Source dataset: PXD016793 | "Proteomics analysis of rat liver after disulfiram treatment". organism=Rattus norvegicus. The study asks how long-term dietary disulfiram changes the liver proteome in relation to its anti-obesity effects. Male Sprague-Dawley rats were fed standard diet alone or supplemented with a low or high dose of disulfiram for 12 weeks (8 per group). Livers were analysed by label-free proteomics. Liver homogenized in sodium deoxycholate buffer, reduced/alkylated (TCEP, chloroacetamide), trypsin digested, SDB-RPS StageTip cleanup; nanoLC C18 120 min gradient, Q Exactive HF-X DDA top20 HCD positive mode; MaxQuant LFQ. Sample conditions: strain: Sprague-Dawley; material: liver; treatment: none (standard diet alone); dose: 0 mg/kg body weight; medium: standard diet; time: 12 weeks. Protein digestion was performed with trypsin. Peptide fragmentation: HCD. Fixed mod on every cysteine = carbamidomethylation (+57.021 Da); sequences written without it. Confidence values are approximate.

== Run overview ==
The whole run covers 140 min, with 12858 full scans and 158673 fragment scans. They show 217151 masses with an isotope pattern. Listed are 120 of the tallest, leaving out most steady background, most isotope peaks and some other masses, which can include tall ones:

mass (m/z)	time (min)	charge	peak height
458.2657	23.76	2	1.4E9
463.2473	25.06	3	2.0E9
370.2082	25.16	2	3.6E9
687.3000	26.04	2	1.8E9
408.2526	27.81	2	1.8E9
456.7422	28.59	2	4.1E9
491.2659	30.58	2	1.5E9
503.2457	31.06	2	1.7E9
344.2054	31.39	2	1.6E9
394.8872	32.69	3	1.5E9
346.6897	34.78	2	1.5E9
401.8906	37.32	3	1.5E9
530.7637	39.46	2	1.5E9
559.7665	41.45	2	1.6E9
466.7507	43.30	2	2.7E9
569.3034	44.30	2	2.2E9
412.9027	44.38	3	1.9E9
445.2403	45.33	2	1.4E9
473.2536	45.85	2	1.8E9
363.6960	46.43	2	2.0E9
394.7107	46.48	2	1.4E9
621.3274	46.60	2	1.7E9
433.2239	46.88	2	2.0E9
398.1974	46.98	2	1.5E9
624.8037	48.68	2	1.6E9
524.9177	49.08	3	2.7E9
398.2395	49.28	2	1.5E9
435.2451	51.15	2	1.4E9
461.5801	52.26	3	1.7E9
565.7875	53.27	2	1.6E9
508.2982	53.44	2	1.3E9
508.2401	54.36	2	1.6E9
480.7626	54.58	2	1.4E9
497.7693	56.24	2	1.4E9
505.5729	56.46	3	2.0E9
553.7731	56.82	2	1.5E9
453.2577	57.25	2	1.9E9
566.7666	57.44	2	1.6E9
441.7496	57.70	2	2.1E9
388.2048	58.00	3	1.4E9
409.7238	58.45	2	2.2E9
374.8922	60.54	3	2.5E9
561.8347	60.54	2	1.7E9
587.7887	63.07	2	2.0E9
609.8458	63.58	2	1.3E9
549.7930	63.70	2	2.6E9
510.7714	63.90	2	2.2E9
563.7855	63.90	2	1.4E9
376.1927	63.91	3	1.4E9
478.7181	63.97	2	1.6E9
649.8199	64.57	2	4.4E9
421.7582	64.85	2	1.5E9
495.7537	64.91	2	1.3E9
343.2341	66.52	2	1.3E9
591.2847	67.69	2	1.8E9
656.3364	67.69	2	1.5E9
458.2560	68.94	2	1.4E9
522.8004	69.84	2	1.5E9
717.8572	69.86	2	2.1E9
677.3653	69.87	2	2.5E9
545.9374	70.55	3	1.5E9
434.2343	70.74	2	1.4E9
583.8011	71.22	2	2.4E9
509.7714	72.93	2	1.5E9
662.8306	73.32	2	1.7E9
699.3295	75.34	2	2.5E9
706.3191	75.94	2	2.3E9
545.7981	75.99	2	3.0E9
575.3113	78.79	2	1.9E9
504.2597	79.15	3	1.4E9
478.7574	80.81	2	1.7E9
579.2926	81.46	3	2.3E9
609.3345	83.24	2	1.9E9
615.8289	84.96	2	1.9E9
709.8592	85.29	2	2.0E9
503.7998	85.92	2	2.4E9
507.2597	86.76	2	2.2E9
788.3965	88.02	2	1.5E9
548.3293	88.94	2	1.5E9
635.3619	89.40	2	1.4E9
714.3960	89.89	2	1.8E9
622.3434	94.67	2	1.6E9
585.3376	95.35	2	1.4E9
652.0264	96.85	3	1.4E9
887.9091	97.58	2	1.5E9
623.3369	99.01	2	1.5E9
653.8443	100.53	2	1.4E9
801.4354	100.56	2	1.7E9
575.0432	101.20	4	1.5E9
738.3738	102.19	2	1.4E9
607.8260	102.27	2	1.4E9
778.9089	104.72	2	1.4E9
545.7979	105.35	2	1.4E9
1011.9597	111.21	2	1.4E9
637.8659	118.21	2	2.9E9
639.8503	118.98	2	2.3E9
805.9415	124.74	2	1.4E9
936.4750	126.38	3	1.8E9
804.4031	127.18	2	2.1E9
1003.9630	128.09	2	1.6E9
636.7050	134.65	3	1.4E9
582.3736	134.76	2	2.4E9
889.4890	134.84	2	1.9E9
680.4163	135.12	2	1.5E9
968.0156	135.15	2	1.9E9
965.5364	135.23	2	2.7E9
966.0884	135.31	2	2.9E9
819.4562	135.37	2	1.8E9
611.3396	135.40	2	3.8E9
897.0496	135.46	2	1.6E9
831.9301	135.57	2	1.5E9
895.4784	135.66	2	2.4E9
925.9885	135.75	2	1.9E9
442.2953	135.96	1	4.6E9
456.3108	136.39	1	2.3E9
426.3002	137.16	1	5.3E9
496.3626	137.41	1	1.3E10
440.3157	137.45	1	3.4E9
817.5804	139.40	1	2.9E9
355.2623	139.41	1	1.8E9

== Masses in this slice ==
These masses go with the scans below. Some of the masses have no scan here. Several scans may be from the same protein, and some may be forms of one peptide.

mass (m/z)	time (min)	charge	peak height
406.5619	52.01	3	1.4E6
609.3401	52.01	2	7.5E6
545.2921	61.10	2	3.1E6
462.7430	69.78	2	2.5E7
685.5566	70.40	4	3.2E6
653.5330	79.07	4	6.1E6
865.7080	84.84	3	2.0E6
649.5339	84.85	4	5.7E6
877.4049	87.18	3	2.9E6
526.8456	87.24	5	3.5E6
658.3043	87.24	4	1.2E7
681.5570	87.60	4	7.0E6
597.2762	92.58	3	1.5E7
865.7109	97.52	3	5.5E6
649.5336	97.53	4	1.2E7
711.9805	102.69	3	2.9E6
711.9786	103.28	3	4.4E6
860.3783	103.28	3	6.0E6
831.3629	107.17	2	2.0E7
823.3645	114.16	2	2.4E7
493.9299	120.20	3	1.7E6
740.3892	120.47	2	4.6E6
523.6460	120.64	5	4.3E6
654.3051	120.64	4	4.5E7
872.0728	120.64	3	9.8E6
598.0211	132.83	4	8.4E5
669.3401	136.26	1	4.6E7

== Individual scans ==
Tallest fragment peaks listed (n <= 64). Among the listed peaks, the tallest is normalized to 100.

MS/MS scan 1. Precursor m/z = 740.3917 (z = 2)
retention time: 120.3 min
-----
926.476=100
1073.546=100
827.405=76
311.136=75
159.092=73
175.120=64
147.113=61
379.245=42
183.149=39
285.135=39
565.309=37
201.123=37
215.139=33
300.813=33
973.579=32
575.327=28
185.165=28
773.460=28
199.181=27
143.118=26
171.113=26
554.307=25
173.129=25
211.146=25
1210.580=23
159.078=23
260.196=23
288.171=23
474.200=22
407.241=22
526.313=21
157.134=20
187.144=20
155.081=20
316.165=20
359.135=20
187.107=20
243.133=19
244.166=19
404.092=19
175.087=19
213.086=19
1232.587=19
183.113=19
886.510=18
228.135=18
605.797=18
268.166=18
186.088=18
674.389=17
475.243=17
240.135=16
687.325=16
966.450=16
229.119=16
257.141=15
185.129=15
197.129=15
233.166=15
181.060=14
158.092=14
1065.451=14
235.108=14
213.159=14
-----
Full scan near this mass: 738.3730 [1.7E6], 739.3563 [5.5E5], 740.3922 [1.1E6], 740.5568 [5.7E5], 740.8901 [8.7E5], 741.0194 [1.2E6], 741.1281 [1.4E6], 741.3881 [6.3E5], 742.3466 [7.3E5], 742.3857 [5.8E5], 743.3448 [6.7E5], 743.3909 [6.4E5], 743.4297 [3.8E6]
Explained peaks: {"y1": 175.120, "y5": 565.309, "y7": 827.405, "y8": 926.476, "y9": 1073.546, "y10++": 605.797, "b2": 171.113, "b4": 407.241, "b5": 554.307, "y1-NH3": 158.092, "a2": 143.118, "a4": 379.245, "a5": 526.313}
Candidate: IGVHFVFDTAFAR (prob. 99%)
From: Cytosolic iron-sulfur assembly component 3 (Ciao3, Q5BK18)

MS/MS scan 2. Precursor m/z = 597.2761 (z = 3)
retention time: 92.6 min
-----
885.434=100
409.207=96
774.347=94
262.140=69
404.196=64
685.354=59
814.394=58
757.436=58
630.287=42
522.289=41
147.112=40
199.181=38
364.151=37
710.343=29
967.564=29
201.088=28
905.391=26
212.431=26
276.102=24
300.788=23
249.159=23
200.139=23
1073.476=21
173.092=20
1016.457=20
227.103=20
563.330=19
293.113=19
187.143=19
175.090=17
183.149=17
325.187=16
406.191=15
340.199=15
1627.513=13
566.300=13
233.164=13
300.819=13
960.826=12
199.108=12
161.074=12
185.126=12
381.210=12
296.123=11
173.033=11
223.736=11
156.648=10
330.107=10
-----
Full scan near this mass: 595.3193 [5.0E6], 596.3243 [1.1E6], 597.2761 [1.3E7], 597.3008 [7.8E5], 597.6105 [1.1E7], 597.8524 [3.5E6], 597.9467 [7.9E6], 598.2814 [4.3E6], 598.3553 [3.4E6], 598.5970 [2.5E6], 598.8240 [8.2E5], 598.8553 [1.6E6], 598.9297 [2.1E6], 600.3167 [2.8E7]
Explained peaks: {"y1": 147.112, "y2": 262.140, "y3": 409.207, "y4": 522.289, "y5": 685.354, "y6": 814.394, "y7": 885.434, "b4": 404.196, "b6": 630.287, "b8": 774.347, "b9": 905.391, "b4-CH4SO": 340.199, "b8-CH4SO": 710.343, "internal AE-CO": 173.092, "internal PE-CO": 199.108, "internal AE": 201.088, "internal PE": 227.103, "internal M(ox)GA": 276.102, "internal EY": 293.113, "internal AEY": 364.151}
Candidate: KM(ox)GAPESGMAEYLFDK (prob. 99%)
From: Ferritin heavy chain (Fth1, P19132)
Probable second peptide in the scan: NLPLPPPPPPR/2 at m/z 597.85, with b3 325.187, y5 563.330, y7 757.436, y9 967.564

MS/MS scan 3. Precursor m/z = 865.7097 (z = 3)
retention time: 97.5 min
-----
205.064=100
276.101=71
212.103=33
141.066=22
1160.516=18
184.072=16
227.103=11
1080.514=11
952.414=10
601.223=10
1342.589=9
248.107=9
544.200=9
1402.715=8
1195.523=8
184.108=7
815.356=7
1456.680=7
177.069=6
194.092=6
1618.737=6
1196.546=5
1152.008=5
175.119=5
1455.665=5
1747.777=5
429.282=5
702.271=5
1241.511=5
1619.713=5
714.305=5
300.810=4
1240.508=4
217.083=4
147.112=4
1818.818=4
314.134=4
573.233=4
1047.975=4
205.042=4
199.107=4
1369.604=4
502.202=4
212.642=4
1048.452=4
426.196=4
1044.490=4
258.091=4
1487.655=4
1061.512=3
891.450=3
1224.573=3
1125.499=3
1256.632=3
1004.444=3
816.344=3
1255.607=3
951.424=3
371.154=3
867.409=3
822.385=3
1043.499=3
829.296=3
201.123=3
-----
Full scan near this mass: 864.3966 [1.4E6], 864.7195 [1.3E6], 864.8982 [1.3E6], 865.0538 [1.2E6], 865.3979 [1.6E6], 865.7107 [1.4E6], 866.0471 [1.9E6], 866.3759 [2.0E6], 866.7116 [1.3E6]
Explained peaks: {"y5": 544.200, "y6": 601.223, "y7": 714.305, "y8": 815.356, "y9": 952.414, "y10": 1080.514, "y11": 1195.523, "y12": 1342.589, "y13": 1455.665, "y14": 1618.737, "y15": 1747.777, "y16": 1818.818, "y21++": 1160.516, "b2": 205.064, "b3": 276.101, "b5": 502.202, "y2-H2O": 217.083, "y21-NH3++": 1152.008, "b2-CH4SO": 141.066, "b3-CH4SO": 212.103, "b3-H2O": 258.091, "a2": 177.069, "a3": 248.107, "internal PE-CO": 199.107, "internal PE": 227.103, "internal PES": 314.134, "internal PESG": 371.154, "internal PESGMA": 573.233, "y13 M+1": 1456.680}
Candidate: M(ox)GAPESGMAEYLFDKHTLGHGDES (prob. 99%)
From: Ferritin heavy chain (Fth1, P19132)

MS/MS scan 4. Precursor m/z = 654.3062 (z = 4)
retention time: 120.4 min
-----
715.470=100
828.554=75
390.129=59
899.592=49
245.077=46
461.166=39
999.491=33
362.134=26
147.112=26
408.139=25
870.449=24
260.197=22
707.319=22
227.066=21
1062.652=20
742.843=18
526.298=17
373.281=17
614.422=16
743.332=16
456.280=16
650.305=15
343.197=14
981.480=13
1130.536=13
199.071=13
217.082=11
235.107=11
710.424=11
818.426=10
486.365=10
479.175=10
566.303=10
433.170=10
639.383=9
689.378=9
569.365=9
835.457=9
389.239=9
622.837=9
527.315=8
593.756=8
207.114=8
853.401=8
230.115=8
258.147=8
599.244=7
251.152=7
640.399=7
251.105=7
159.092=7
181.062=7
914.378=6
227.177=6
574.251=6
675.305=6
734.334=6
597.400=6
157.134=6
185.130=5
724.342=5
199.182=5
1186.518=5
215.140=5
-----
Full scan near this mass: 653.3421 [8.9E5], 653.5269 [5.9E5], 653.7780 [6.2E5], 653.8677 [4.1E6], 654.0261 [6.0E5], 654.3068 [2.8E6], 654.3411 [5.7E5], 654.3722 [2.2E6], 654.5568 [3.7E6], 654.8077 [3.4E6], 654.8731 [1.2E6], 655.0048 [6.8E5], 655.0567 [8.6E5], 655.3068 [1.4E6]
Explained peaks: {"y1": 147.112, "y3": 389.239, "y4": 526.298, "y5": 639.383, "y6": 710.424, "y7": 870.449, "y8": 999.491, "y9": 1130.536, "b10": 1186.518, "b10++": 593.756, "b11++": 650.305, "b12++": 707.319, "b13++": 742.843, "y2-H2O": 258.147, "y8-H2O": 981.480, "b13-NH3++": 734.334, "internal PDRDD": 599.244, "imm. W": 159.092}
Candidate: KPDRDDWESGLNAMECALHLEK (prob. 99%)
From: a variant or close relative of Ferritin heavy chain (Fth1, P19132)
Probable second peptide in the scan: EDYALTQIILK/2 at m/z 653.87, with b2 245.077, y2 260.197, y3 373.281, b3 408.139, b4 479.175, y4 486.365, y5 614.422, y6 715.470, y7 828.554, y8 899.592, y9 1062.652

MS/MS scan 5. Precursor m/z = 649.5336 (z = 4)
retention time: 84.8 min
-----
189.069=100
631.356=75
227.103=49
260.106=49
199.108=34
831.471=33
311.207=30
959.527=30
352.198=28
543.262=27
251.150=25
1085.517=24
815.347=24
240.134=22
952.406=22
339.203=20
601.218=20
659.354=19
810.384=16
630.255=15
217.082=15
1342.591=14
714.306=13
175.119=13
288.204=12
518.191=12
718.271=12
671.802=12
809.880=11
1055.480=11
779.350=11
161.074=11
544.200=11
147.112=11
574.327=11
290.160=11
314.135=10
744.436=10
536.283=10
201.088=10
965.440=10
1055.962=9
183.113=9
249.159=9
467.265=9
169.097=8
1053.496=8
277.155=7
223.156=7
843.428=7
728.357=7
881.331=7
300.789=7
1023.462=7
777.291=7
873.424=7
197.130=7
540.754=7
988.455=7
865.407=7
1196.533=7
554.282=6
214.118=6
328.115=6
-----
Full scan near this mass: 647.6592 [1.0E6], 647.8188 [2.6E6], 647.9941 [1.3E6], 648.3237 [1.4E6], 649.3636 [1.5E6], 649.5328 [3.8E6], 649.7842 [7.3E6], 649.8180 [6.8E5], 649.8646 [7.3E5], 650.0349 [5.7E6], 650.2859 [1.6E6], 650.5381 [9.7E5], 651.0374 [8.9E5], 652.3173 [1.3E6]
Same neutral mass as scan 3, at another charge, but 13 min earlier. A modification may sit on another residue here, which would move the fragments between the two sites. Recurring here: scan 3's y5, y6, y7, y8, y9 and y12.
Explained peaks: {"y5": 544.200, "y6": 601.218, "y7": 714.306, "y8": 815.347, "y9": 952.406, "y10++": 540.754, "y12": 1342.591, "y12++": 671.802, "y13++": 728.357, "y14++": 809.880, "y19++": 1055.480, "y21+++": 779.350, "b2": 189.069, "b3": 260.106, "b7": 630.255, "b8": 777.291, "y2-H2O": 217.082, "y15-H2O++": 865.407, "y19-CH4SO++": 1023.462, "a2": 161.074, "internal PES": 314.135, "internal HTL": 352.198, "internal PESGM(ox)": 518.191, "y14++ M+1": 810.384}
Candidate: MGAPESGM(ox)AEYLFDKHTLGHGDES (prob. 99%)
From: Ferritin heavy chain (Fth1, P19132)

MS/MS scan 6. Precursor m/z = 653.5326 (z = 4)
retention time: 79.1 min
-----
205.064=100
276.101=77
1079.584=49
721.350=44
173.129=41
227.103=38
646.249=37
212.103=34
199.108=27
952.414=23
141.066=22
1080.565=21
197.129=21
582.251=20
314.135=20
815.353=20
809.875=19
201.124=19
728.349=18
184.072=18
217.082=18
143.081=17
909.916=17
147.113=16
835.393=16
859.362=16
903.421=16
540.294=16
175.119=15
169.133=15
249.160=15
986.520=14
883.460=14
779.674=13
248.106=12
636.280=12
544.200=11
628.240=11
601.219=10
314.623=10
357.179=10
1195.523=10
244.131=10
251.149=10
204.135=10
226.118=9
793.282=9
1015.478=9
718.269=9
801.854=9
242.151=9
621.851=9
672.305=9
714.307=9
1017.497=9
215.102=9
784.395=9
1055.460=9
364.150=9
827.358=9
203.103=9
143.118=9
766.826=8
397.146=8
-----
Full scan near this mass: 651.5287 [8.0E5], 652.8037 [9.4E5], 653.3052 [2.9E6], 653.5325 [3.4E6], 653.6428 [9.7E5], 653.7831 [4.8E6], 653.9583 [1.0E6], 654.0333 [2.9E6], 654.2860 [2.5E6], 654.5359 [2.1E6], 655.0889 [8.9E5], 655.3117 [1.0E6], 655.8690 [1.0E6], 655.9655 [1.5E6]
Compared with scan 3, this peptide measures about 15.99 Da heavier. The peaks in common include scan 3's b2, b3, y5, y6, y7, y8, y9 and y11.
Explained peaks: {"y5": 544.200, "y6": 601.219, "y7": 714.307, "y8": 815.353, "y9": 952.414, "y11": 1195.523, "y13++": 728.349, "y14++": 809.875, "y16++": 909.916, "y19++": 1055.460, "b2": 205.064, "b3": 276.101, "b7": 646.249, "b8": 793.282, "y2-H2O": 217.082, "b2-CH4SO": 141.066, "b3-CH4SO": 212.103, "b7-CH4SO": 582.251, "b7-H2O": 628.240, "a3": 248.106, "internal GAP": 226.118, "internal PES": 314.135, "internal AEY": 364.150}
Candidate: M(ox)GAPESGM(ox)AEYLFDKHTLGHGDES (prob. 99%)
From: Ferritin heavy chain (Fth1, P19132)

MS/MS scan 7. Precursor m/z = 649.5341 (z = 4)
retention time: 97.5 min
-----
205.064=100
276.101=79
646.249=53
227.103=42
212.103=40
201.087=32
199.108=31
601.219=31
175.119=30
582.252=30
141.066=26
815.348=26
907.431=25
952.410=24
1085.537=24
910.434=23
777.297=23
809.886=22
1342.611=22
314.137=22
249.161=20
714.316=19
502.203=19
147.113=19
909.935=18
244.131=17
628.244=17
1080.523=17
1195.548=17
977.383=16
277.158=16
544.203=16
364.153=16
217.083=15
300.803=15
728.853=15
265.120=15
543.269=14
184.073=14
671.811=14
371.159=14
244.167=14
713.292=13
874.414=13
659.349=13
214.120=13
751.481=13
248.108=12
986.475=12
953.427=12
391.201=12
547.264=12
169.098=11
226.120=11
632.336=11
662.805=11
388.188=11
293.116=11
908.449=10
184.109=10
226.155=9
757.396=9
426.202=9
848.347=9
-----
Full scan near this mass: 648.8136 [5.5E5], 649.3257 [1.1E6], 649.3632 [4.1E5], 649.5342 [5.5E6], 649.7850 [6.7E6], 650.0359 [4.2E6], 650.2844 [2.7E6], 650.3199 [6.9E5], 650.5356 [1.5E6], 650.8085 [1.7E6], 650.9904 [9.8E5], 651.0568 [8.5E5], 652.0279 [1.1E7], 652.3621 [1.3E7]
The same neutral mass as scan 3, in a different charge state and at about the same time. Shared peaks include that scan's y5, y6, y7, y8, y9, y10, y11 and y12.
Explained peaks: {"y5": 544.203, "y6": 601.219, "y7": 714.316, "y8": 815.348, "y9": 952.410, "y10": 1080.523, "y11": 1195.548, "y12": 1342.611, "y12++": 671.811, "y14++": 809.886, "y15++": 874.414, "y16++": 909.935, "b2": 205.064, "b3": 276.101, "b5": 502.203, "b7": 646.249, "b8": 777.297, "b9": 848.347, "b10": 977.383, "y2-H2O": 217.083, "y12-H2O++": 662.805, "b2-CH4SO": 141.066, "b3-CH4SO": 212.103, "b7-H2O": 628.244, "a3": 248.108, "internal AP": 169.098, "internal PE-CO": 199.108, "internal AE": 201.087, "internal GAP": 226.120, "internal PE": 227.103, "internal DK": 244.131, "internal YL-CO": 249.161, "internal EY-CO": 265.120, "internal YL": 277.158, "internal EY": 293.116, "internal PES": 314.137, "internal AEY": 364.153, "internal PESG": 371.159, "internal FDK": 391.201, "y16++ M+1": 910.434}
Candidate: M(ox)GAPESGMAEYLFDKHTLGHGDES (prob. 99%)
From: Ferritin heavy chain (Fth1, P19132)

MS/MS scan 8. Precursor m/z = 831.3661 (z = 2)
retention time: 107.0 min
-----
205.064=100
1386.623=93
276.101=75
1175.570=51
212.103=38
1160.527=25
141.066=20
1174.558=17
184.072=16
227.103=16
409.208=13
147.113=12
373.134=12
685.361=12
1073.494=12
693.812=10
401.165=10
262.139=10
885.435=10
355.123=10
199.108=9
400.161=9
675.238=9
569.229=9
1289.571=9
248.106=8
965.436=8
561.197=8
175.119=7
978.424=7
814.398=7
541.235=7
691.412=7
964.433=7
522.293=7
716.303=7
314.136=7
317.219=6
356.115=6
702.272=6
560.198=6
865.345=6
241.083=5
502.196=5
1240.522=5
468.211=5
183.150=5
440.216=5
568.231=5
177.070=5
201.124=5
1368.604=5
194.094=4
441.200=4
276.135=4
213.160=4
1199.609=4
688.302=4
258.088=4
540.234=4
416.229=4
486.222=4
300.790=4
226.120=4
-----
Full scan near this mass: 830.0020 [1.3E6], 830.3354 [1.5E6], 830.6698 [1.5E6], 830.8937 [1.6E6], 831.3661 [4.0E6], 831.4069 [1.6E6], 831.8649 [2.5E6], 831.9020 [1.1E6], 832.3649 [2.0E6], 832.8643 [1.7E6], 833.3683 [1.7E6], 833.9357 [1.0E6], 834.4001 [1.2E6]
Relative to scan 2, this peptide measures about 128.09 Da lighter. The peaks in common include scan 2's y1, y2, y3, y4, y5, y6 and y7. Moved by the same mass: scan 2's b4 to 276.101 (b3 here), b6 to 502.196 (b5 here).
Explained peaks: {"y1": 147.113, "y2": 262.139, "y3": 409.208, "y4": 522.293, "y5": 685.361, "y6": 814.398, "y7": 885.435, "y9": 1073.494, "y10": 1160.527, "y11": 1289.571, "y12": 1386.623, "y12++": 693.812, "b2": 205.064, "b3": 276.101, "b5": 502.196, "y12-H2O": 1368.604, "b2-CH4SO": 141.066, "b3-CH4SO": 212.103, "b3-H2O": 258.088, "a2": 177.070, "a3": 248.106, "internal PE-CO": 199.108, "internal GAP": 226.120, "internal PE": 227.103, "internal PES": 314.136}
Candidate: M(ox)GAPESGMAEYLFDK (prob. 99%)
From: Ferritin heavy chain (Fth1, P19132)

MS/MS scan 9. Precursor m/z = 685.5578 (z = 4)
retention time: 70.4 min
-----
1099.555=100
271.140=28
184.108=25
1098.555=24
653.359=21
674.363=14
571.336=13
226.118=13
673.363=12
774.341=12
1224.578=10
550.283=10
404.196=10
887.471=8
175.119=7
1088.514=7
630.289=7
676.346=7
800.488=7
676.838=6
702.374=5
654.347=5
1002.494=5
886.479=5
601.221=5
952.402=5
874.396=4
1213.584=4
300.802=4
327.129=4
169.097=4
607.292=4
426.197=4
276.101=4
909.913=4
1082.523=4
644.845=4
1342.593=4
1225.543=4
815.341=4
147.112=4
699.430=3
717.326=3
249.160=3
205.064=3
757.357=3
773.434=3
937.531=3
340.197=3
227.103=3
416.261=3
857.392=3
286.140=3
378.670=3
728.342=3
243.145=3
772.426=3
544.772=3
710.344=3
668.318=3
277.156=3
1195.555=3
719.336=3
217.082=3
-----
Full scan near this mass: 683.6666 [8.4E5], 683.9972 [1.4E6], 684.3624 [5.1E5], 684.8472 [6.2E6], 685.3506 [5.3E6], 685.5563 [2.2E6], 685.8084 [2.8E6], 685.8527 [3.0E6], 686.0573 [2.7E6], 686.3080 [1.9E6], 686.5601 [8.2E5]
Relative to scan 6, the neutral mass is about 128.10 Da heavier. The peaks in common include that scan's y6, y8, y9, y13++ and y16++. Shifted by that mass: scan 6's b3 to 404.196 (b4 here), b7 to 774.341 (b8 here).
Explained peaks: {"y6": 601.221, "y8": 815.341, "y9": 952.402, "y12": 1342.593, "y13++": 728.342, "y15++": 874.396, "y16++": 909.913, "b4": 404.196, "b6": 630.289, "b7": 717.326, "b8": 774.341, "y2-H2O": 217.082, "y13-H2O++": 719.336, "b4-CH4SO": 340.197, "b8-CH4SO": 710.344, "b8-H2O++": 378.670}
Candidate: KM(ox)GAPESGM(ox)AEYLFDKHTLGHGDES (prob. 90%)
From: Ferritin heavy chain (Fth1, P19132)

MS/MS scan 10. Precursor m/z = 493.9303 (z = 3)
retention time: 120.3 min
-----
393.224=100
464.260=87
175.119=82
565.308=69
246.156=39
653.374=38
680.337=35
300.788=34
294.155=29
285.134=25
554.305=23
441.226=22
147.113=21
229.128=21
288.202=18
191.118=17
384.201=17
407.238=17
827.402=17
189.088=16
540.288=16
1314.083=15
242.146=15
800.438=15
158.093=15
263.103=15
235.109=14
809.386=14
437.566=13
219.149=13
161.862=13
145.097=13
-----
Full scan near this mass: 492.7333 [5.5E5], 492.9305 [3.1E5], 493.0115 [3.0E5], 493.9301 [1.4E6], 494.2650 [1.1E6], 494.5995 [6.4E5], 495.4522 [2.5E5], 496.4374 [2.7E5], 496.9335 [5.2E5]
The same neutral mass as scan 1, at another charge and at about the same time. Recurring here: that scan's b4, b5, y1, y5 and y7.
Explained peaks: {"y1": 175.119, "y2": 246.156, "y3": 393.224, "y4": 464.260, "y5": 565.308, "y6": 680.337, "y7": 827.402, "b4": 407.238, "b5": 554.305, "b6": 653.374, "b7": 800.438, "y1-NH3": 158.093, "y2-NH3": 229.128, "y7-H2O": 809.386, "internal FD-CO": 235.109, "internal FD": 263.103, "internal HF": 285.134, "internal GVH": 294.155, "internal VHF": 384.201, "internal GVHF": 441.226}
Candidate: IGVHFVFDTAFAR (prob. 99%)
From: Cytosolic iron-sulfur assembly component 3 (Ciao3, Q5BK18)

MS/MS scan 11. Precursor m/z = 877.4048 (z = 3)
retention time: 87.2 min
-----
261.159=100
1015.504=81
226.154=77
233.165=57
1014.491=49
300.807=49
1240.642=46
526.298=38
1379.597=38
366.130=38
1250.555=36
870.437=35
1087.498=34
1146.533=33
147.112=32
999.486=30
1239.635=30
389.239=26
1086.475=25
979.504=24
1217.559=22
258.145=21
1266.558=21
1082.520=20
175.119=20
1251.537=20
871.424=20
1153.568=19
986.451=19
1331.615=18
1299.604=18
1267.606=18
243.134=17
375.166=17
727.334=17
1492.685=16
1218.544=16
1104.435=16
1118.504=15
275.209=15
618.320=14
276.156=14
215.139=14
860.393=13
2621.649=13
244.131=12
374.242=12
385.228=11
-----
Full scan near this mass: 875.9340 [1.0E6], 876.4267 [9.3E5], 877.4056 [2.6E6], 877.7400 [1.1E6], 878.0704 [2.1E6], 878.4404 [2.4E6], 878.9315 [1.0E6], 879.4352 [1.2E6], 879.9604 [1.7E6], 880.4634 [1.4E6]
Relative to scan 4, this peptide measures about 16.00 Da heavier. The peaks in common include that scan's y1, y3, y4, y7 and y8. Shifted by that mass: that scan's y9 to 1146.533.
Explained peaks: {"y1": 147.112, "y2": 276.156, "y3": 389.239, "y4": 526.298, "y7": 870.437, "y8": 999.486, "y9": 1146.533, "y10": 1217.559, "y11": 1331.615, "y21++": 1251.537, "b2": 226.154, "b6": 727.334, "b11": 1299.604, "y2-H2O": 258.145, "y9-CH4SO": 1082.520, "y10-CH4SO": 1153.568, "y11-CH4SO": 1267.606}
Candidate: KPDRDDWESGLNAM(ox)ECALHLEK (prob. 99%)
From: a variant or close relative of Ferritin heavy chain (Fth1, P19132)

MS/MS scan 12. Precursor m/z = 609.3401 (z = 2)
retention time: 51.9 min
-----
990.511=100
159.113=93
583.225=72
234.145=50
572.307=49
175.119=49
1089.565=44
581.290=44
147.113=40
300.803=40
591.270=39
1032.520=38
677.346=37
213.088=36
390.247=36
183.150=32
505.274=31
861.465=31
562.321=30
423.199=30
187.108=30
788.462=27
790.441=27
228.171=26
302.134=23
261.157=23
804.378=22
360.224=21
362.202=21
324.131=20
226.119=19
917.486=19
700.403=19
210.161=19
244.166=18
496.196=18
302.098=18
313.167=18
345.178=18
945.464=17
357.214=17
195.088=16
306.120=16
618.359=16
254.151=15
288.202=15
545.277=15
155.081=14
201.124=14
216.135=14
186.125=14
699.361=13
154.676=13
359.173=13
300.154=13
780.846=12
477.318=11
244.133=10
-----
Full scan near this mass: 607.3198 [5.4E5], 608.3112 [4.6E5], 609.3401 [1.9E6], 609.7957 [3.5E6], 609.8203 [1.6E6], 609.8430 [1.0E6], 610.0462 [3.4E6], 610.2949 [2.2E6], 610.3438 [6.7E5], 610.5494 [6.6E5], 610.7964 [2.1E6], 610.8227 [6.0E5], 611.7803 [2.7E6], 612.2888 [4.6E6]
Explained peaks: {"y1": 147.113, "y2": 234.145, "y3": 362.202, "y5": 562.321, "y6": 677.346, "y7": 790.441, "y8": 861.465, "y9": 990.511, "y10": 1089.565, "b2": 228.171, "b3": 357.214, "y2-H2O": 216.135, "y3-NH3": 345.178, "b2-H2O": 210.161, "internal VEA": 300.154}
Candidate: KVEALDSLQSK (prob. 99%)
From: Mitofusin-2 (Mfn2, Q8R500)
Probable second peptide in the scan: SVDEGLLDSKR/2 at m/z 609.82, with y1 175.119, b2 187.108, b3 302.134, y3 390.247, y4 505.274, y5 618.359, y7 788.462

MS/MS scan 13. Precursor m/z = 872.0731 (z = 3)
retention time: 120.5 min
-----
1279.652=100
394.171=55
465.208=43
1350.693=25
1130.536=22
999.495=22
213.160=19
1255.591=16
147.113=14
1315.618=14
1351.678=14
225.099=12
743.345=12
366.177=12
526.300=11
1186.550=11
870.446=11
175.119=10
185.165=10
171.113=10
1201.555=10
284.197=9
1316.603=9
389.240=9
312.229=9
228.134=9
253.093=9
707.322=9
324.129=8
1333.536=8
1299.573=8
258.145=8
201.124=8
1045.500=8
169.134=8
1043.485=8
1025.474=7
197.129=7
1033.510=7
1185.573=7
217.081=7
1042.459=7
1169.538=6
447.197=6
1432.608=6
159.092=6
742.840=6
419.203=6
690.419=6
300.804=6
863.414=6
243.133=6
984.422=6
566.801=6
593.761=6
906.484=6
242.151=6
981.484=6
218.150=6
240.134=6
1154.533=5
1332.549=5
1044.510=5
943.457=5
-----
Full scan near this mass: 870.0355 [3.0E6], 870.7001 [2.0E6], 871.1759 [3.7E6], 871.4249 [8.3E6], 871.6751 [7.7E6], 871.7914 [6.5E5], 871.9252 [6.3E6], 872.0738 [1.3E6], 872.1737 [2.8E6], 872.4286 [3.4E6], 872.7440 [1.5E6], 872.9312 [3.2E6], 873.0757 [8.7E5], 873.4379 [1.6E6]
Same neutral mass as scan 4, in a different charge state and at about the same time. The peaks in common include scan 4's b12++, b13++, y1, y3, y4, y7, y8 and y9.
Explained peaks: {"y1": 147.113, "y3": 389.240, "y4": 526.300, "y7": 870.446, "y8": 999.495, "y9": 1130.536, "y10": 1201.555, "y11": 1315.618, "b8": 1042.459, "b10++": 593.761, "b12++": 707.322, "b13++": 742.840, "y2-H2O": 258.145, "y8-H2O": 981.484, "imm. W": 159.092}
Candidate: KPDRDDWESGLNAMECALHLEK (prob. 90%)
From: a variant or close relative of Ferritin heavy chain (Fth1, P19132)

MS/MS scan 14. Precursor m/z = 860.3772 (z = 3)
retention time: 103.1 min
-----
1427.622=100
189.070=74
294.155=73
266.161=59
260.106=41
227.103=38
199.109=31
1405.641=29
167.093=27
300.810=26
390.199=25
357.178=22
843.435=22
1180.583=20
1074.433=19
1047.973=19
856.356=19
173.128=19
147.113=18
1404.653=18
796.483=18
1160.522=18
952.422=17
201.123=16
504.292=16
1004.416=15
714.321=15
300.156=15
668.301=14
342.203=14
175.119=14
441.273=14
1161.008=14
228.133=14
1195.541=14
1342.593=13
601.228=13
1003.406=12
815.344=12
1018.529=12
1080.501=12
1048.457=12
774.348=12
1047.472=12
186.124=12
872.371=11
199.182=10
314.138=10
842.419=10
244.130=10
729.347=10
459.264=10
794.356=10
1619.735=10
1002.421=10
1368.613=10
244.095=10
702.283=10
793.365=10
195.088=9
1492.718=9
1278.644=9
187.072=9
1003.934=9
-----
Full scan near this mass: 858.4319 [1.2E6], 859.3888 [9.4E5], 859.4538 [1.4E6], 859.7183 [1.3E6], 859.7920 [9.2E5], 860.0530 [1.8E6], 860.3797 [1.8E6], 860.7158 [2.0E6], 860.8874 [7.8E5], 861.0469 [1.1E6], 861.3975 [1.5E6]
Against scan 5, this peptide measures about 16.00 Da lighter. Recurring here: scan 5's b2, b3, y6, y8, y9 and y12. Moved by the same mass, divided by the ion's charge: that scan's y19++ to 1047.472.
Explained peaks: {"y6": 601.228, "y8": 815.344, "y9": 952.422, "y10": 1080.501, "y11": 1195.541, "y12": 1342.593, "y18++": 1003.934, "y19++": 1047.472, "y21++": 1160.522, "b2": 189.070, "b3": 260.106, "y19++ M+1": 1047.973}
Candidate: MGAPESGMAEYLFDKHTLGHGDES (prob. 90%)
From: Ferritin heavy chain (Fth1, P19132)

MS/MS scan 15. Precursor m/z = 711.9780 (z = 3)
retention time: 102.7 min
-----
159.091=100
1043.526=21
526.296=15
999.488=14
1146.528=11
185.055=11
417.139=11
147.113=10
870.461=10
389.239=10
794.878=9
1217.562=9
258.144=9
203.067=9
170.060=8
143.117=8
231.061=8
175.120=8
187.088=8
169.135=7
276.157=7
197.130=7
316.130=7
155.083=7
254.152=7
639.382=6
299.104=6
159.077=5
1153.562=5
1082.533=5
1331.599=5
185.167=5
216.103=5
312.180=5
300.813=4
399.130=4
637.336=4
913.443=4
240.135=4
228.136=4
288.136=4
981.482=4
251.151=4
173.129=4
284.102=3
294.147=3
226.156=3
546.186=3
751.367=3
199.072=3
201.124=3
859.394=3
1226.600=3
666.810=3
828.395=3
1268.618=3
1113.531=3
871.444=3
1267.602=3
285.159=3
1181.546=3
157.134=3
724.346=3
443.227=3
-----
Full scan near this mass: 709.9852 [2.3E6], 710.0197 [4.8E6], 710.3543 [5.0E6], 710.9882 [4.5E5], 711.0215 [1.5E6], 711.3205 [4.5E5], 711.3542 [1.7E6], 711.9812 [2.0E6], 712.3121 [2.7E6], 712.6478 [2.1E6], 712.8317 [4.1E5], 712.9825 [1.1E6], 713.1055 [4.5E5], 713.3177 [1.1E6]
Relative to scan 11, this peptide measures about 496.28 Da lighter. The peaks in common include that scan's y1, y2, y3, y4, y8, y9, y10 and y11. Shifted by that mass: that scan's b6 to 231.061 (b2 here).
Explained peaks: {"y1": 147.113, "y2": 276.157, "y3": 389.239, "y4": 526.296, "y5": 639.382, "y7": 870.461, "y8": 999.488, "y9": 1146.528, "y10": 1217.562, "y11": 1331.599, "y13++": 751.367, "y14++": 794.878, "y15++": 859.394, "b2": 231.061, "b3": 417.139, "b4": 546.186, "y2-H2O": 258.144, "y8-H2O": 981.482, "y9-CH4SO": 1082.533, "y10-CH4SO": 1153.562, "y11-CH4SO": 1267.602, "b3-H2O": 399.130, "a2": 203.067, "internal LN": 228.136, "internal LH": 251.151, "internal WE-CO": 288.136, "internal WE": 316.130, "imm. W": 159.091}
Candidate: DDWESGLNAM(ox)ECALHLEK (prob. 99%)
From: a variant or close relative of Ferritin heavy chain (Fth1, P19132)

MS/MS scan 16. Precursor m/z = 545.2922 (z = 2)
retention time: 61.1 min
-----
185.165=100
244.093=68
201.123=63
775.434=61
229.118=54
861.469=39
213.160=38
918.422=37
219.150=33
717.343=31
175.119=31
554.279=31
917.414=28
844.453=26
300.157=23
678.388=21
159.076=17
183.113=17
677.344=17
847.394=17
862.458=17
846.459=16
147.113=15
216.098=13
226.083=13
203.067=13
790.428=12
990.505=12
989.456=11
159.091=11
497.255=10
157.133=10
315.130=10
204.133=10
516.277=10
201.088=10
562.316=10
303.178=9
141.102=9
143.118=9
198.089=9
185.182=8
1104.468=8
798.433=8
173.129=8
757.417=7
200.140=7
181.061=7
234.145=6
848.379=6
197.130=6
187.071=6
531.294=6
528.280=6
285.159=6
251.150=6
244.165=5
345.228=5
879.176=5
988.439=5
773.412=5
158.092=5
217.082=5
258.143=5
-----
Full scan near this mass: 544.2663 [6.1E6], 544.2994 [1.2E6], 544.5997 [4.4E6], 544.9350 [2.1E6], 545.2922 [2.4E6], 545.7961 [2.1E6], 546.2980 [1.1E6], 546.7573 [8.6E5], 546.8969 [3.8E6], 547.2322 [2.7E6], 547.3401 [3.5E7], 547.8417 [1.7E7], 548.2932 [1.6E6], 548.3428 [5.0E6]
Compared with scan 12, the neutral mass is about 128.10 Da lighter. Recurring here: scan 12's y1, y2, y5, y6, y7, y8 and y9. Shifted by that mass: that scan's b3 to 229.118 (b2 here).
Explained peaks: {"y1": 147.113, "y2": 234.145, "y5": 562.316, "y6": 677.344, "y7": 790.428, "y8": 861.469, "y9": 990.505, "b2": 229.118, "b3": 300.157, "y7-NH3": 773.412, "y8-NH3": 844.453, "a2": 201.123}
Candidate: VEALDSLQSK (prob. 99%)
From: Mitofusin-2 (Mfn2, Q8R500)

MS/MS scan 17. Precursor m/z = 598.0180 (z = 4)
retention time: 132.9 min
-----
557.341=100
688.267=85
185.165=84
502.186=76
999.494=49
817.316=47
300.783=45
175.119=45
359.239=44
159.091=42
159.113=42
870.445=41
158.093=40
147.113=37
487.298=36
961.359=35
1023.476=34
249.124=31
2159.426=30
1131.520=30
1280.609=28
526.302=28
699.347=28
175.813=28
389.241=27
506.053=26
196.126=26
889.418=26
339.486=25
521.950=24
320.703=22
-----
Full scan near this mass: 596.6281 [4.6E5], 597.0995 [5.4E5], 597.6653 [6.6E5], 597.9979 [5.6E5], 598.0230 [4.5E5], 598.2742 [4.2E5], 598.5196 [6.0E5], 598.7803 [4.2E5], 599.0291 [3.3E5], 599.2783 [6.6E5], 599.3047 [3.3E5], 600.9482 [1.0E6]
Relative to scan 4, the neutral mass is about 225.15 Da lighter. Shared peaks include scan 4's y1, y3, y4, y7 and y8. Shifted by that mass: scan 4's b10 to 961.359 (b8 here).
Explained peaks: {"y1": 147.113, "y3": 389.241, "y4": 526.302, "y7": 870.445, "y8": 999.494, "b4": 502.186, "b5": 688.267, "b6": 817.316, "b8": 961.359, "imm. W": 159.091}
Candidate: DRDDWESGLNAMECALHLEK (prob. 90%)
From: a variant or close relative of Ferritin heavy chain (Fth1, P19132)

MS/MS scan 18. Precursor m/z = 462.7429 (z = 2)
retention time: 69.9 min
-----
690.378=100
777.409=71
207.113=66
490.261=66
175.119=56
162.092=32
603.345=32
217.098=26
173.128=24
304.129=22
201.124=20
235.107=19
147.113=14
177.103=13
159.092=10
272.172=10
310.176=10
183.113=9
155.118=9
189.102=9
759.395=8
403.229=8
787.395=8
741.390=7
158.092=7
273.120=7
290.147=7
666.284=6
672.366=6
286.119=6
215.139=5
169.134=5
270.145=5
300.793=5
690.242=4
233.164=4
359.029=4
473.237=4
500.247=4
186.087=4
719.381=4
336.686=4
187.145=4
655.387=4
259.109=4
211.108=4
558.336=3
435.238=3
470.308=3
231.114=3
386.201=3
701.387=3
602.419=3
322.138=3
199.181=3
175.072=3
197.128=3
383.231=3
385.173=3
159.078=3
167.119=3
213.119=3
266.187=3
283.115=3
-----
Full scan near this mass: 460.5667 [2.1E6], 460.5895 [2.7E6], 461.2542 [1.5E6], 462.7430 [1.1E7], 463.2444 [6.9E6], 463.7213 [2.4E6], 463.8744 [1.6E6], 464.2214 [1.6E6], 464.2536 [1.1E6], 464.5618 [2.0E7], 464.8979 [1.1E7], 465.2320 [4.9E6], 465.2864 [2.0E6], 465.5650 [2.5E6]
Explained peaks: {"y1": 175.119, "y2": 290.147, "y3": 403.229, "y4": 490.261, "y5": 603.345, "y6": 690.378, "y7": 777.409, "b2": 235.107, "b3": 322.138, "y1-NH3": 158.092, "y2-NH3": 273.120, "y3-NH3": 386.201, "y4-NH3": 473.237, "y6-H2O": 672.366, "y6-H2O++": 336.686, "y7-H2O": 759.395, "b2-H2O": 217.098, "b3-H2O": 304.129, "a2": 207.113, "internal SL-CO": 173.128, "internal SS": 175.072, "internal SL-H2O": 183.113, "internal SL": 201.124}
Candidate: FSSLSLDR (prob. 99%)
From: Nicotinamide N-methyltransferase (Nnmt, A0ABK0M0V0)

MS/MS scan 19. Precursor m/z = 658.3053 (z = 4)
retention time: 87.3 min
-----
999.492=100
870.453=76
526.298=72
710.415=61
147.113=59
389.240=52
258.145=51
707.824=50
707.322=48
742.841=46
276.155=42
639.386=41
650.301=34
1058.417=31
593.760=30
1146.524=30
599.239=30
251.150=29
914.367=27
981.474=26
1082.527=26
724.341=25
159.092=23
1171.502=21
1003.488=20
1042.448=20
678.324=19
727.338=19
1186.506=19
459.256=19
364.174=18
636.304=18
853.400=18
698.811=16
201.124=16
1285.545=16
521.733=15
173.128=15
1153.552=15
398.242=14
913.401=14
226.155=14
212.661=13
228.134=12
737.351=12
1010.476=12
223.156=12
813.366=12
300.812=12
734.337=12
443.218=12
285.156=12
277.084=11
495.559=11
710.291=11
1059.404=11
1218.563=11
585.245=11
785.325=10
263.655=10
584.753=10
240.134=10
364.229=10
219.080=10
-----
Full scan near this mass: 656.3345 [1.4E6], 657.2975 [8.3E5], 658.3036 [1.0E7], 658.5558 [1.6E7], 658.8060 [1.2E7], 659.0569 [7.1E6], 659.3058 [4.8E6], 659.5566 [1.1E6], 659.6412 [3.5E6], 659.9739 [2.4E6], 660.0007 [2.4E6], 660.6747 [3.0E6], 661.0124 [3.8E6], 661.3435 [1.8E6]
Same neutral mass as scan 11, in a different charge state and at about the same time. The peaks in common include scan 11's b6, y1, y2, y3, y4, y7, y8 and y9.
Explained peaks: {"y1": 147.113, "y2": 276.155, "y3": 389.240, "y4": 526.298, "y4++": 263.655, "y5": 639.386, "y6": 710.415, "y7": 870.453, "y8": 999.492, "y9": 1146.524, "b2": 226.155, "b6": 727.338, "b6++": 364.174, "b8": 1042.448, "b8++": 521.733, "b10": 1186.506, "b10++": 593.760, "b11++": 650.301, "b12++": 707.322, "b13++": 742.841, "b13+++": 495.559, "y2-H2O": 258.145, "y8-H2O": 981.474, "y9-CH4SO": 1082.527, "b10-H2O++": 584.753, "b10-NH3++": 585.245, "b12-NH3++": 698.811, "internal AM(ox)": 219.080, "internal LH-CO": 223.156, "internal LN": 228.134, "internal LH": 251.150, "internal M(ox)E": 277.084, "internal GLN": 285.156, "internal PDRDD": 599.239, "internal PDRDDW": 785.325, "imm. W": 159.092, "b12++ M+1": 707.824}
Candidate: KPDRDDWESGLNAM(ox)ECALHLEK (prob. 99%)
From: a variant or close relative of Ferritin heavy chain (Fth1, P19132)

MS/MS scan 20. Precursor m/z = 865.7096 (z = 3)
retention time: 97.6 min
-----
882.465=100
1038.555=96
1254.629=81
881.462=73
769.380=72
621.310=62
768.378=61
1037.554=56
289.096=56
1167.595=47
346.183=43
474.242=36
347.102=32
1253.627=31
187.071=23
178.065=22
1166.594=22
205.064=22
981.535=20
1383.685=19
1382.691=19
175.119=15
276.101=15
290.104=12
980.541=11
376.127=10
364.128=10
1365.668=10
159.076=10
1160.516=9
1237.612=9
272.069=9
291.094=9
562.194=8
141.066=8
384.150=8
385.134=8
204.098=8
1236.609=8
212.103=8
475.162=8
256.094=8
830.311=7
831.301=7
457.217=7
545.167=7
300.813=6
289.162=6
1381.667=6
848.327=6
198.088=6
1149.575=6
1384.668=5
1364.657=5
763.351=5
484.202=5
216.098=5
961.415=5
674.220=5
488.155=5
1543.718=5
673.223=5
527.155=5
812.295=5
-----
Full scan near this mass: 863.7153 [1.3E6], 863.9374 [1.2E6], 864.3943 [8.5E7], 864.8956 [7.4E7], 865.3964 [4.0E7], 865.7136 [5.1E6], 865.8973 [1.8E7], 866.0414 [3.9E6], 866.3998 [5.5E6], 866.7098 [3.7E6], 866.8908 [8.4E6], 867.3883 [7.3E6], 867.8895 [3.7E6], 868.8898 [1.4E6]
Same precursor as scan 3 and at about the same time. Recurring here: scan 3's b2, b3 and y21++.
Explained peaks: {"y21++": 1160.516, "b2": 205.064, "b3": 276.101, "b9": 848.327, "b2-CH4SO": 141.066, "b3-CH4SO": 212.103, "b9-H2O": 830.311}
Candidate: M(ox)GAPESGMAEYLFDKHTLGHGDES (prob. 60%)
From: Ferritin heavy chain (Fth1, P19132), if the peptide is right
Probable second peptide in the scan: GECQSEGVLFFQGNR/2 at m/z 864.39, with y1 175.119, b2 187.071, y2 289.162, y3 346.183, b3 347.102, y4 474.242, b4 475.162, b5 562.194, y5 621.310, y6 768.378, y7 881.462, y9 1037.554, y10 1166.594, y11 1253.627

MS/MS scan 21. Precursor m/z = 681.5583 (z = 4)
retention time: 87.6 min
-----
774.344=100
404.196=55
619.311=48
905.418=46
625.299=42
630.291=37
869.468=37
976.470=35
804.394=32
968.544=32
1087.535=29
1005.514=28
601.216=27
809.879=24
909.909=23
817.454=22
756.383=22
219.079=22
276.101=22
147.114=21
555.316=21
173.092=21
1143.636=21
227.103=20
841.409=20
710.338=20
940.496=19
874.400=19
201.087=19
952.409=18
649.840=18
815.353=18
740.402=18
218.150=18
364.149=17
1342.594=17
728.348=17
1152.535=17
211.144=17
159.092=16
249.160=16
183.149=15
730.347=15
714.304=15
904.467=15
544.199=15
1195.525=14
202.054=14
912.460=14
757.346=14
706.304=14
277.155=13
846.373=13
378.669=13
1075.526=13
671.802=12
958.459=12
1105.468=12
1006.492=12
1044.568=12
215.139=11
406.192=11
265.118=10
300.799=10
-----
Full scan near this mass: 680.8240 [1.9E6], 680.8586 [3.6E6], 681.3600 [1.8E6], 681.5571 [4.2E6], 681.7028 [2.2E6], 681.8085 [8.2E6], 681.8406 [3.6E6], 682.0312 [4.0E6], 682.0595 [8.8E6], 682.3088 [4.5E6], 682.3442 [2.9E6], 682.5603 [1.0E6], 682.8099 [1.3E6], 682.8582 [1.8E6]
Relative to scan 9, the neutral mass is about 16.00 Da lighter. The peaks in common include that scan's b8, y6, y8, y9, y12, y13++, y15++ and y16++.
Explained peaks: {"y5": 544.199, "y6": 601.216, "y7": 714.304, "y8": 815.353, "y9": 952.409, "y11": 1195.525, "y12": 1342.594, "y12++": 671.802, "y13++": 728.348, "y14++": 809.879, "y15++": 874.400, "y16++": 909.909, "b4": 404.196, "b6": 630.291, "b8": 774.344, "b11": 1105.468, "b8-H2O++": 378.669, "internal M(ox)GA": 276.101, "internal AEY": 364.149}
Candidate: KM(ox)GAPESGMAEYLFDKHTLGHGDES (prob. 99%)
From: Ferritin heavy chain (Fth1, P19132)

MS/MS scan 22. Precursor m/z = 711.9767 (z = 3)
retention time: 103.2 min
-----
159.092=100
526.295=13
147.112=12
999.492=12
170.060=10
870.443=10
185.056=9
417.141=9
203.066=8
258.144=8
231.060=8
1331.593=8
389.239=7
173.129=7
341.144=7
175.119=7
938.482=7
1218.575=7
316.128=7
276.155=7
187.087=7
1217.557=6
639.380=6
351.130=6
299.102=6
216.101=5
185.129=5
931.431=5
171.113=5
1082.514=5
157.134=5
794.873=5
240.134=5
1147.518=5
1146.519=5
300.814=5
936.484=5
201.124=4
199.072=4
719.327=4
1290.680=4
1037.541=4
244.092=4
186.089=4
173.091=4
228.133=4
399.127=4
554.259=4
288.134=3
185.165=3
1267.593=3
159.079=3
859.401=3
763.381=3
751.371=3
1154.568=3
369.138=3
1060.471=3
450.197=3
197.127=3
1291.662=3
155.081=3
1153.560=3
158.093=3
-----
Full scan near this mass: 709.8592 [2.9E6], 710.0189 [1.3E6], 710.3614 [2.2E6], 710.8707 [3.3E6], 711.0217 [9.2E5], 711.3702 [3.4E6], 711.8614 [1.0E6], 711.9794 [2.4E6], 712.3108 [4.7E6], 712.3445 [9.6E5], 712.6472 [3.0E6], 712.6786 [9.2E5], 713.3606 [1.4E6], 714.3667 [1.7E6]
Same precursor as scan 15. The peaks in common include that scan's y7, y8, y9, y10, y11, y13++, y14++ and y15++.
Explained peaks: {"y1": 147.112, "y2": 276.155, "y3": 389.239, "y4": 526.295, "y5": 639.380, "y7": 870.443, "y8": 999.492, "y9": 1146.519, "y10": 1217.557, "y11": 1331.593, "y13++": 751.371, "y14++": 794.873, "y15++": 859.401, "b2": 231.060, "b3": 417.141, "y2-H2O": 258.144, "y10-CH4SO": 1153.560, "b3-H2O": 399.127, "a2": 203.066, "internal AL-CO": 157.134, "internal GL": 171.113, "internal AL": 185.129, "internal LN": 228.133, "internal WE-CO": 288.134, "internal WE": 316.128, "imm. W": 159.092, "y9 M+1": 1147.518, "y10-CH4SO M+1": 1154.568}
Candidate: DDWESGLNAM(ox)ECALHLEK (prob. 99%)
From: a variant or close relative of Ferritin heavy chain (Fth1, P19132)

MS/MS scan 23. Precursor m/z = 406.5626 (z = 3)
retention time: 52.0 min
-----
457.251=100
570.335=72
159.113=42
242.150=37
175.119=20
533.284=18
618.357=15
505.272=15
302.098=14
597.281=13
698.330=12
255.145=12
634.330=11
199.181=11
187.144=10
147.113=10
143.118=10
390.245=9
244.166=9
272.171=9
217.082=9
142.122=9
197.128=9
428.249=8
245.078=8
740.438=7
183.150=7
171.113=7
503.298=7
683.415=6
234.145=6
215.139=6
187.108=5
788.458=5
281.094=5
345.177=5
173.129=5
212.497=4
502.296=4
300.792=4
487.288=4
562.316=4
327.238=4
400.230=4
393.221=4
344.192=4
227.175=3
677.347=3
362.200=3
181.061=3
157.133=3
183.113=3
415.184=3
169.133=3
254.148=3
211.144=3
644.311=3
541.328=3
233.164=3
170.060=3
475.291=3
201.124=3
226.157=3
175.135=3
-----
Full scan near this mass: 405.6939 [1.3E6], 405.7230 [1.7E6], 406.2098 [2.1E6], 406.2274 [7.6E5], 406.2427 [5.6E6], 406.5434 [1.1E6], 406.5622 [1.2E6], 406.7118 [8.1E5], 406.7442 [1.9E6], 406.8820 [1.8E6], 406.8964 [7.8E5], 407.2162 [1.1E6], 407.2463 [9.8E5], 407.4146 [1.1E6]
The same neutral mass as scan 12, at another charge and at about the same time. Recurring here: that scan's y1, y2, y3, y5 and y6.
Explained peaks: {"y1": 147.113, "y2": 234.145, "y3": 362.200, "y4": 475.291, "y5": 562.316, "y6": 677.347, "b4": 428.249, "b5": 541.328, "y3-H2O": 344.192, "y3-NH3": 345.177, "b2-NH3": 211.144}
Candidate: KVEALDSLQSK (prob. 90%)
From: Mitofusin-2 (Mfn2, Q8R500)

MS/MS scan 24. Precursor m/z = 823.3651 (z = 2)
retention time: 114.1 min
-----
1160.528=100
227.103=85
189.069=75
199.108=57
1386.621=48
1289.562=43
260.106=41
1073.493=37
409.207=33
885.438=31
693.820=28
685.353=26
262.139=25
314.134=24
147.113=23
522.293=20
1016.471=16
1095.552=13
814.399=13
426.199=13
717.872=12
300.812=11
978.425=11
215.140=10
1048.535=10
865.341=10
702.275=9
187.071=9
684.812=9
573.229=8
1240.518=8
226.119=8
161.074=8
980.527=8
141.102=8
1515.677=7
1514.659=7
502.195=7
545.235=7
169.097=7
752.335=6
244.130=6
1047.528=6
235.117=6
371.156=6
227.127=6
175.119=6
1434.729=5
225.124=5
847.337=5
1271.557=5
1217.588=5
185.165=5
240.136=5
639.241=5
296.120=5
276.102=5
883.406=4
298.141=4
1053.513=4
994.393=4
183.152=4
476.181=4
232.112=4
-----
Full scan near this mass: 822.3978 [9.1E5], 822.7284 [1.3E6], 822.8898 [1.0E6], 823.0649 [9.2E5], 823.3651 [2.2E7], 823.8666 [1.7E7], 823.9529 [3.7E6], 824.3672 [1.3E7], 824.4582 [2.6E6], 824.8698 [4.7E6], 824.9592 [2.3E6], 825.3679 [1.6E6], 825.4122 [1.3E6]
Relative to scan 8, this peptide measures about 16.00 Da lighter. Recurring here: scan 8's y5, y6, y7, y9, y10, y11, y12 and y12++. Shifted by that mass: scan 8's b3 to 260.106.
Explained peaks: {"y1": 147.113, "y2": 262.139, "y3": 409.207, "y4": 522.293, "y5": 685.353, "y6": 814.399, "y7": 885.438, "y8": 1016.471, "y9": 1073.493, "y10": 1160.528, "y11": 1289.562, "y12": 1386.621, "y12++": 693.820, "y14": 1514.659, "b2": 189.069, "b3": 260.106, "b6": 573.229, "y2-H2O": 244.130, "y11-H2O": 1271.557, "y12-H2O++": 684.812, "a2": 161.074, "a3": 232.112, "a6": 545.235, "internal AP-CO": 141.102, "internal AP": 169.097, "internal PE-CO": 199.108, "internal GAP": 226.119, "internal PE": 227.103, "internal SGM": 276.102, "internal APE": 298.141, "internal PES": 314.134, "internal PESG": 371.156, "internal PESGM": 502.195}
Candidate: MGAPESGMAEYLFDK (prob. 99%)
From: Ferritin heavy chain (Fth1, P19132)

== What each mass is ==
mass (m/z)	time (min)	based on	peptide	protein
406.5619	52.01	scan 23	KVEALDSLQSK	Mfn2
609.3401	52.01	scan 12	KVEALDSLQSK	Mfn2
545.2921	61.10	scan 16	VEALDSLQSK	Mfn2
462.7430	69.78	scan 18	FSSLSLDR	Nnmt
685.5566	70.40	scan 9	KM(ox)GAPESGM(ox)AEYLFDKHTLGHGDES	Fth1
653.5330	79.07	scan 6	M(ox)GAPESGM(ox)AEYLFDKHTLGHGDES	Fth1
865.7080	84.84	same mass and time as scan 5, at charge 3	MGAPESGM(ox)AEYLFDKHTLGHGDES	Fth1
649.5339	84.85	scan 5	MGAPESGM(ox)AEYLFDKHTLGHGDES	Fth1
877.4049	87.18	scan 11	KPDRDDWESGLNAM(ox)ECALHLEK	a variant or close relative of Fth1
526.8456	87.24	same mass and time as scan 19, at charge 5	KPDRDDWESGLNAM(ox)ECALHLEK	a variant or close relative of Fth1
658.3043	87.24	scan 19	KPDRDDWESGLNAM(ox)ECALHLEK	a variant or close relative of Fth1
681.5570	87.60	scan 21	KM(ox)GAPESGMAEYLFDKHTLGHGDES	Fth1
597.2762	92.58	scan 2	KM(ox)GAPESGMAEYLFDK	Fth1
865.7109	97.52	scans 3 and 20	M(ox)GAPESGMAEYLFDKHTLGHGDES	Fth1
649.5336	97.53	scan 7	M(ox)GAPESGMAEYLFDKHTLGHGDES	Fth1
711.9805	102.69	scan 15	DDWESGLNAM(ox)ECALHLEK	a variant or close relative of Fth1
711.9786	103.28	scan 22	DDWESGLNAM(ox)ECALHLEK	a variant or close relative of Fth1
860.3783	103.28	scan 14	MGAPESGMAEYLFDKHTLGHGDES	Fth1
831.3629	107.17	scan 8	M(ox)GAPESGMAEYLFDK	Fth1
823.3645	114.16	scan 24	MGAPESGMAEYLFDK	Fth1
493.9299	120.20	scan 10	IGVHFVFDTAFAR	Ciao3
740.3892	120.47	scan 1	IGVHFVFDTAFAR	Ciao3
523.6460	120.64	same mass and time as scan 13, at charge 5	KPDRDDWESGLNAMECALHLEK	a variant or close relative of Fth1
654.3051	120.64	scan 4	KPDRDDWESGLNAMECALHLEK	a variant or close relative of Fth1
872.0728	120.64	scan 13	KPDRDDWESGLNAMECALHLEK	a variant or close relative of Fth1
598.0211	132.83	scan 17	DRDDWESGLNAMECALHLEK	a variant or close relative of Fth1
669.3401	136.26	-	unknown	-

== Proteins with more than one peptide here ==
- Scans 2, 3, 4, 5, 6, 7, 8, 9, 11, 13, 14, 15, 17, 19, 21, 22 and 24: 7 peptides of Ferritin heavy chain (Fth1, P19132) or of its close relatives. Scan 20 may belong here too.
- Scans 12, 16 and 23: 2 peptides of Mitofusin-2 (Mfn2, Q8R500). These scans cover residues 720-730 of its 757 residues.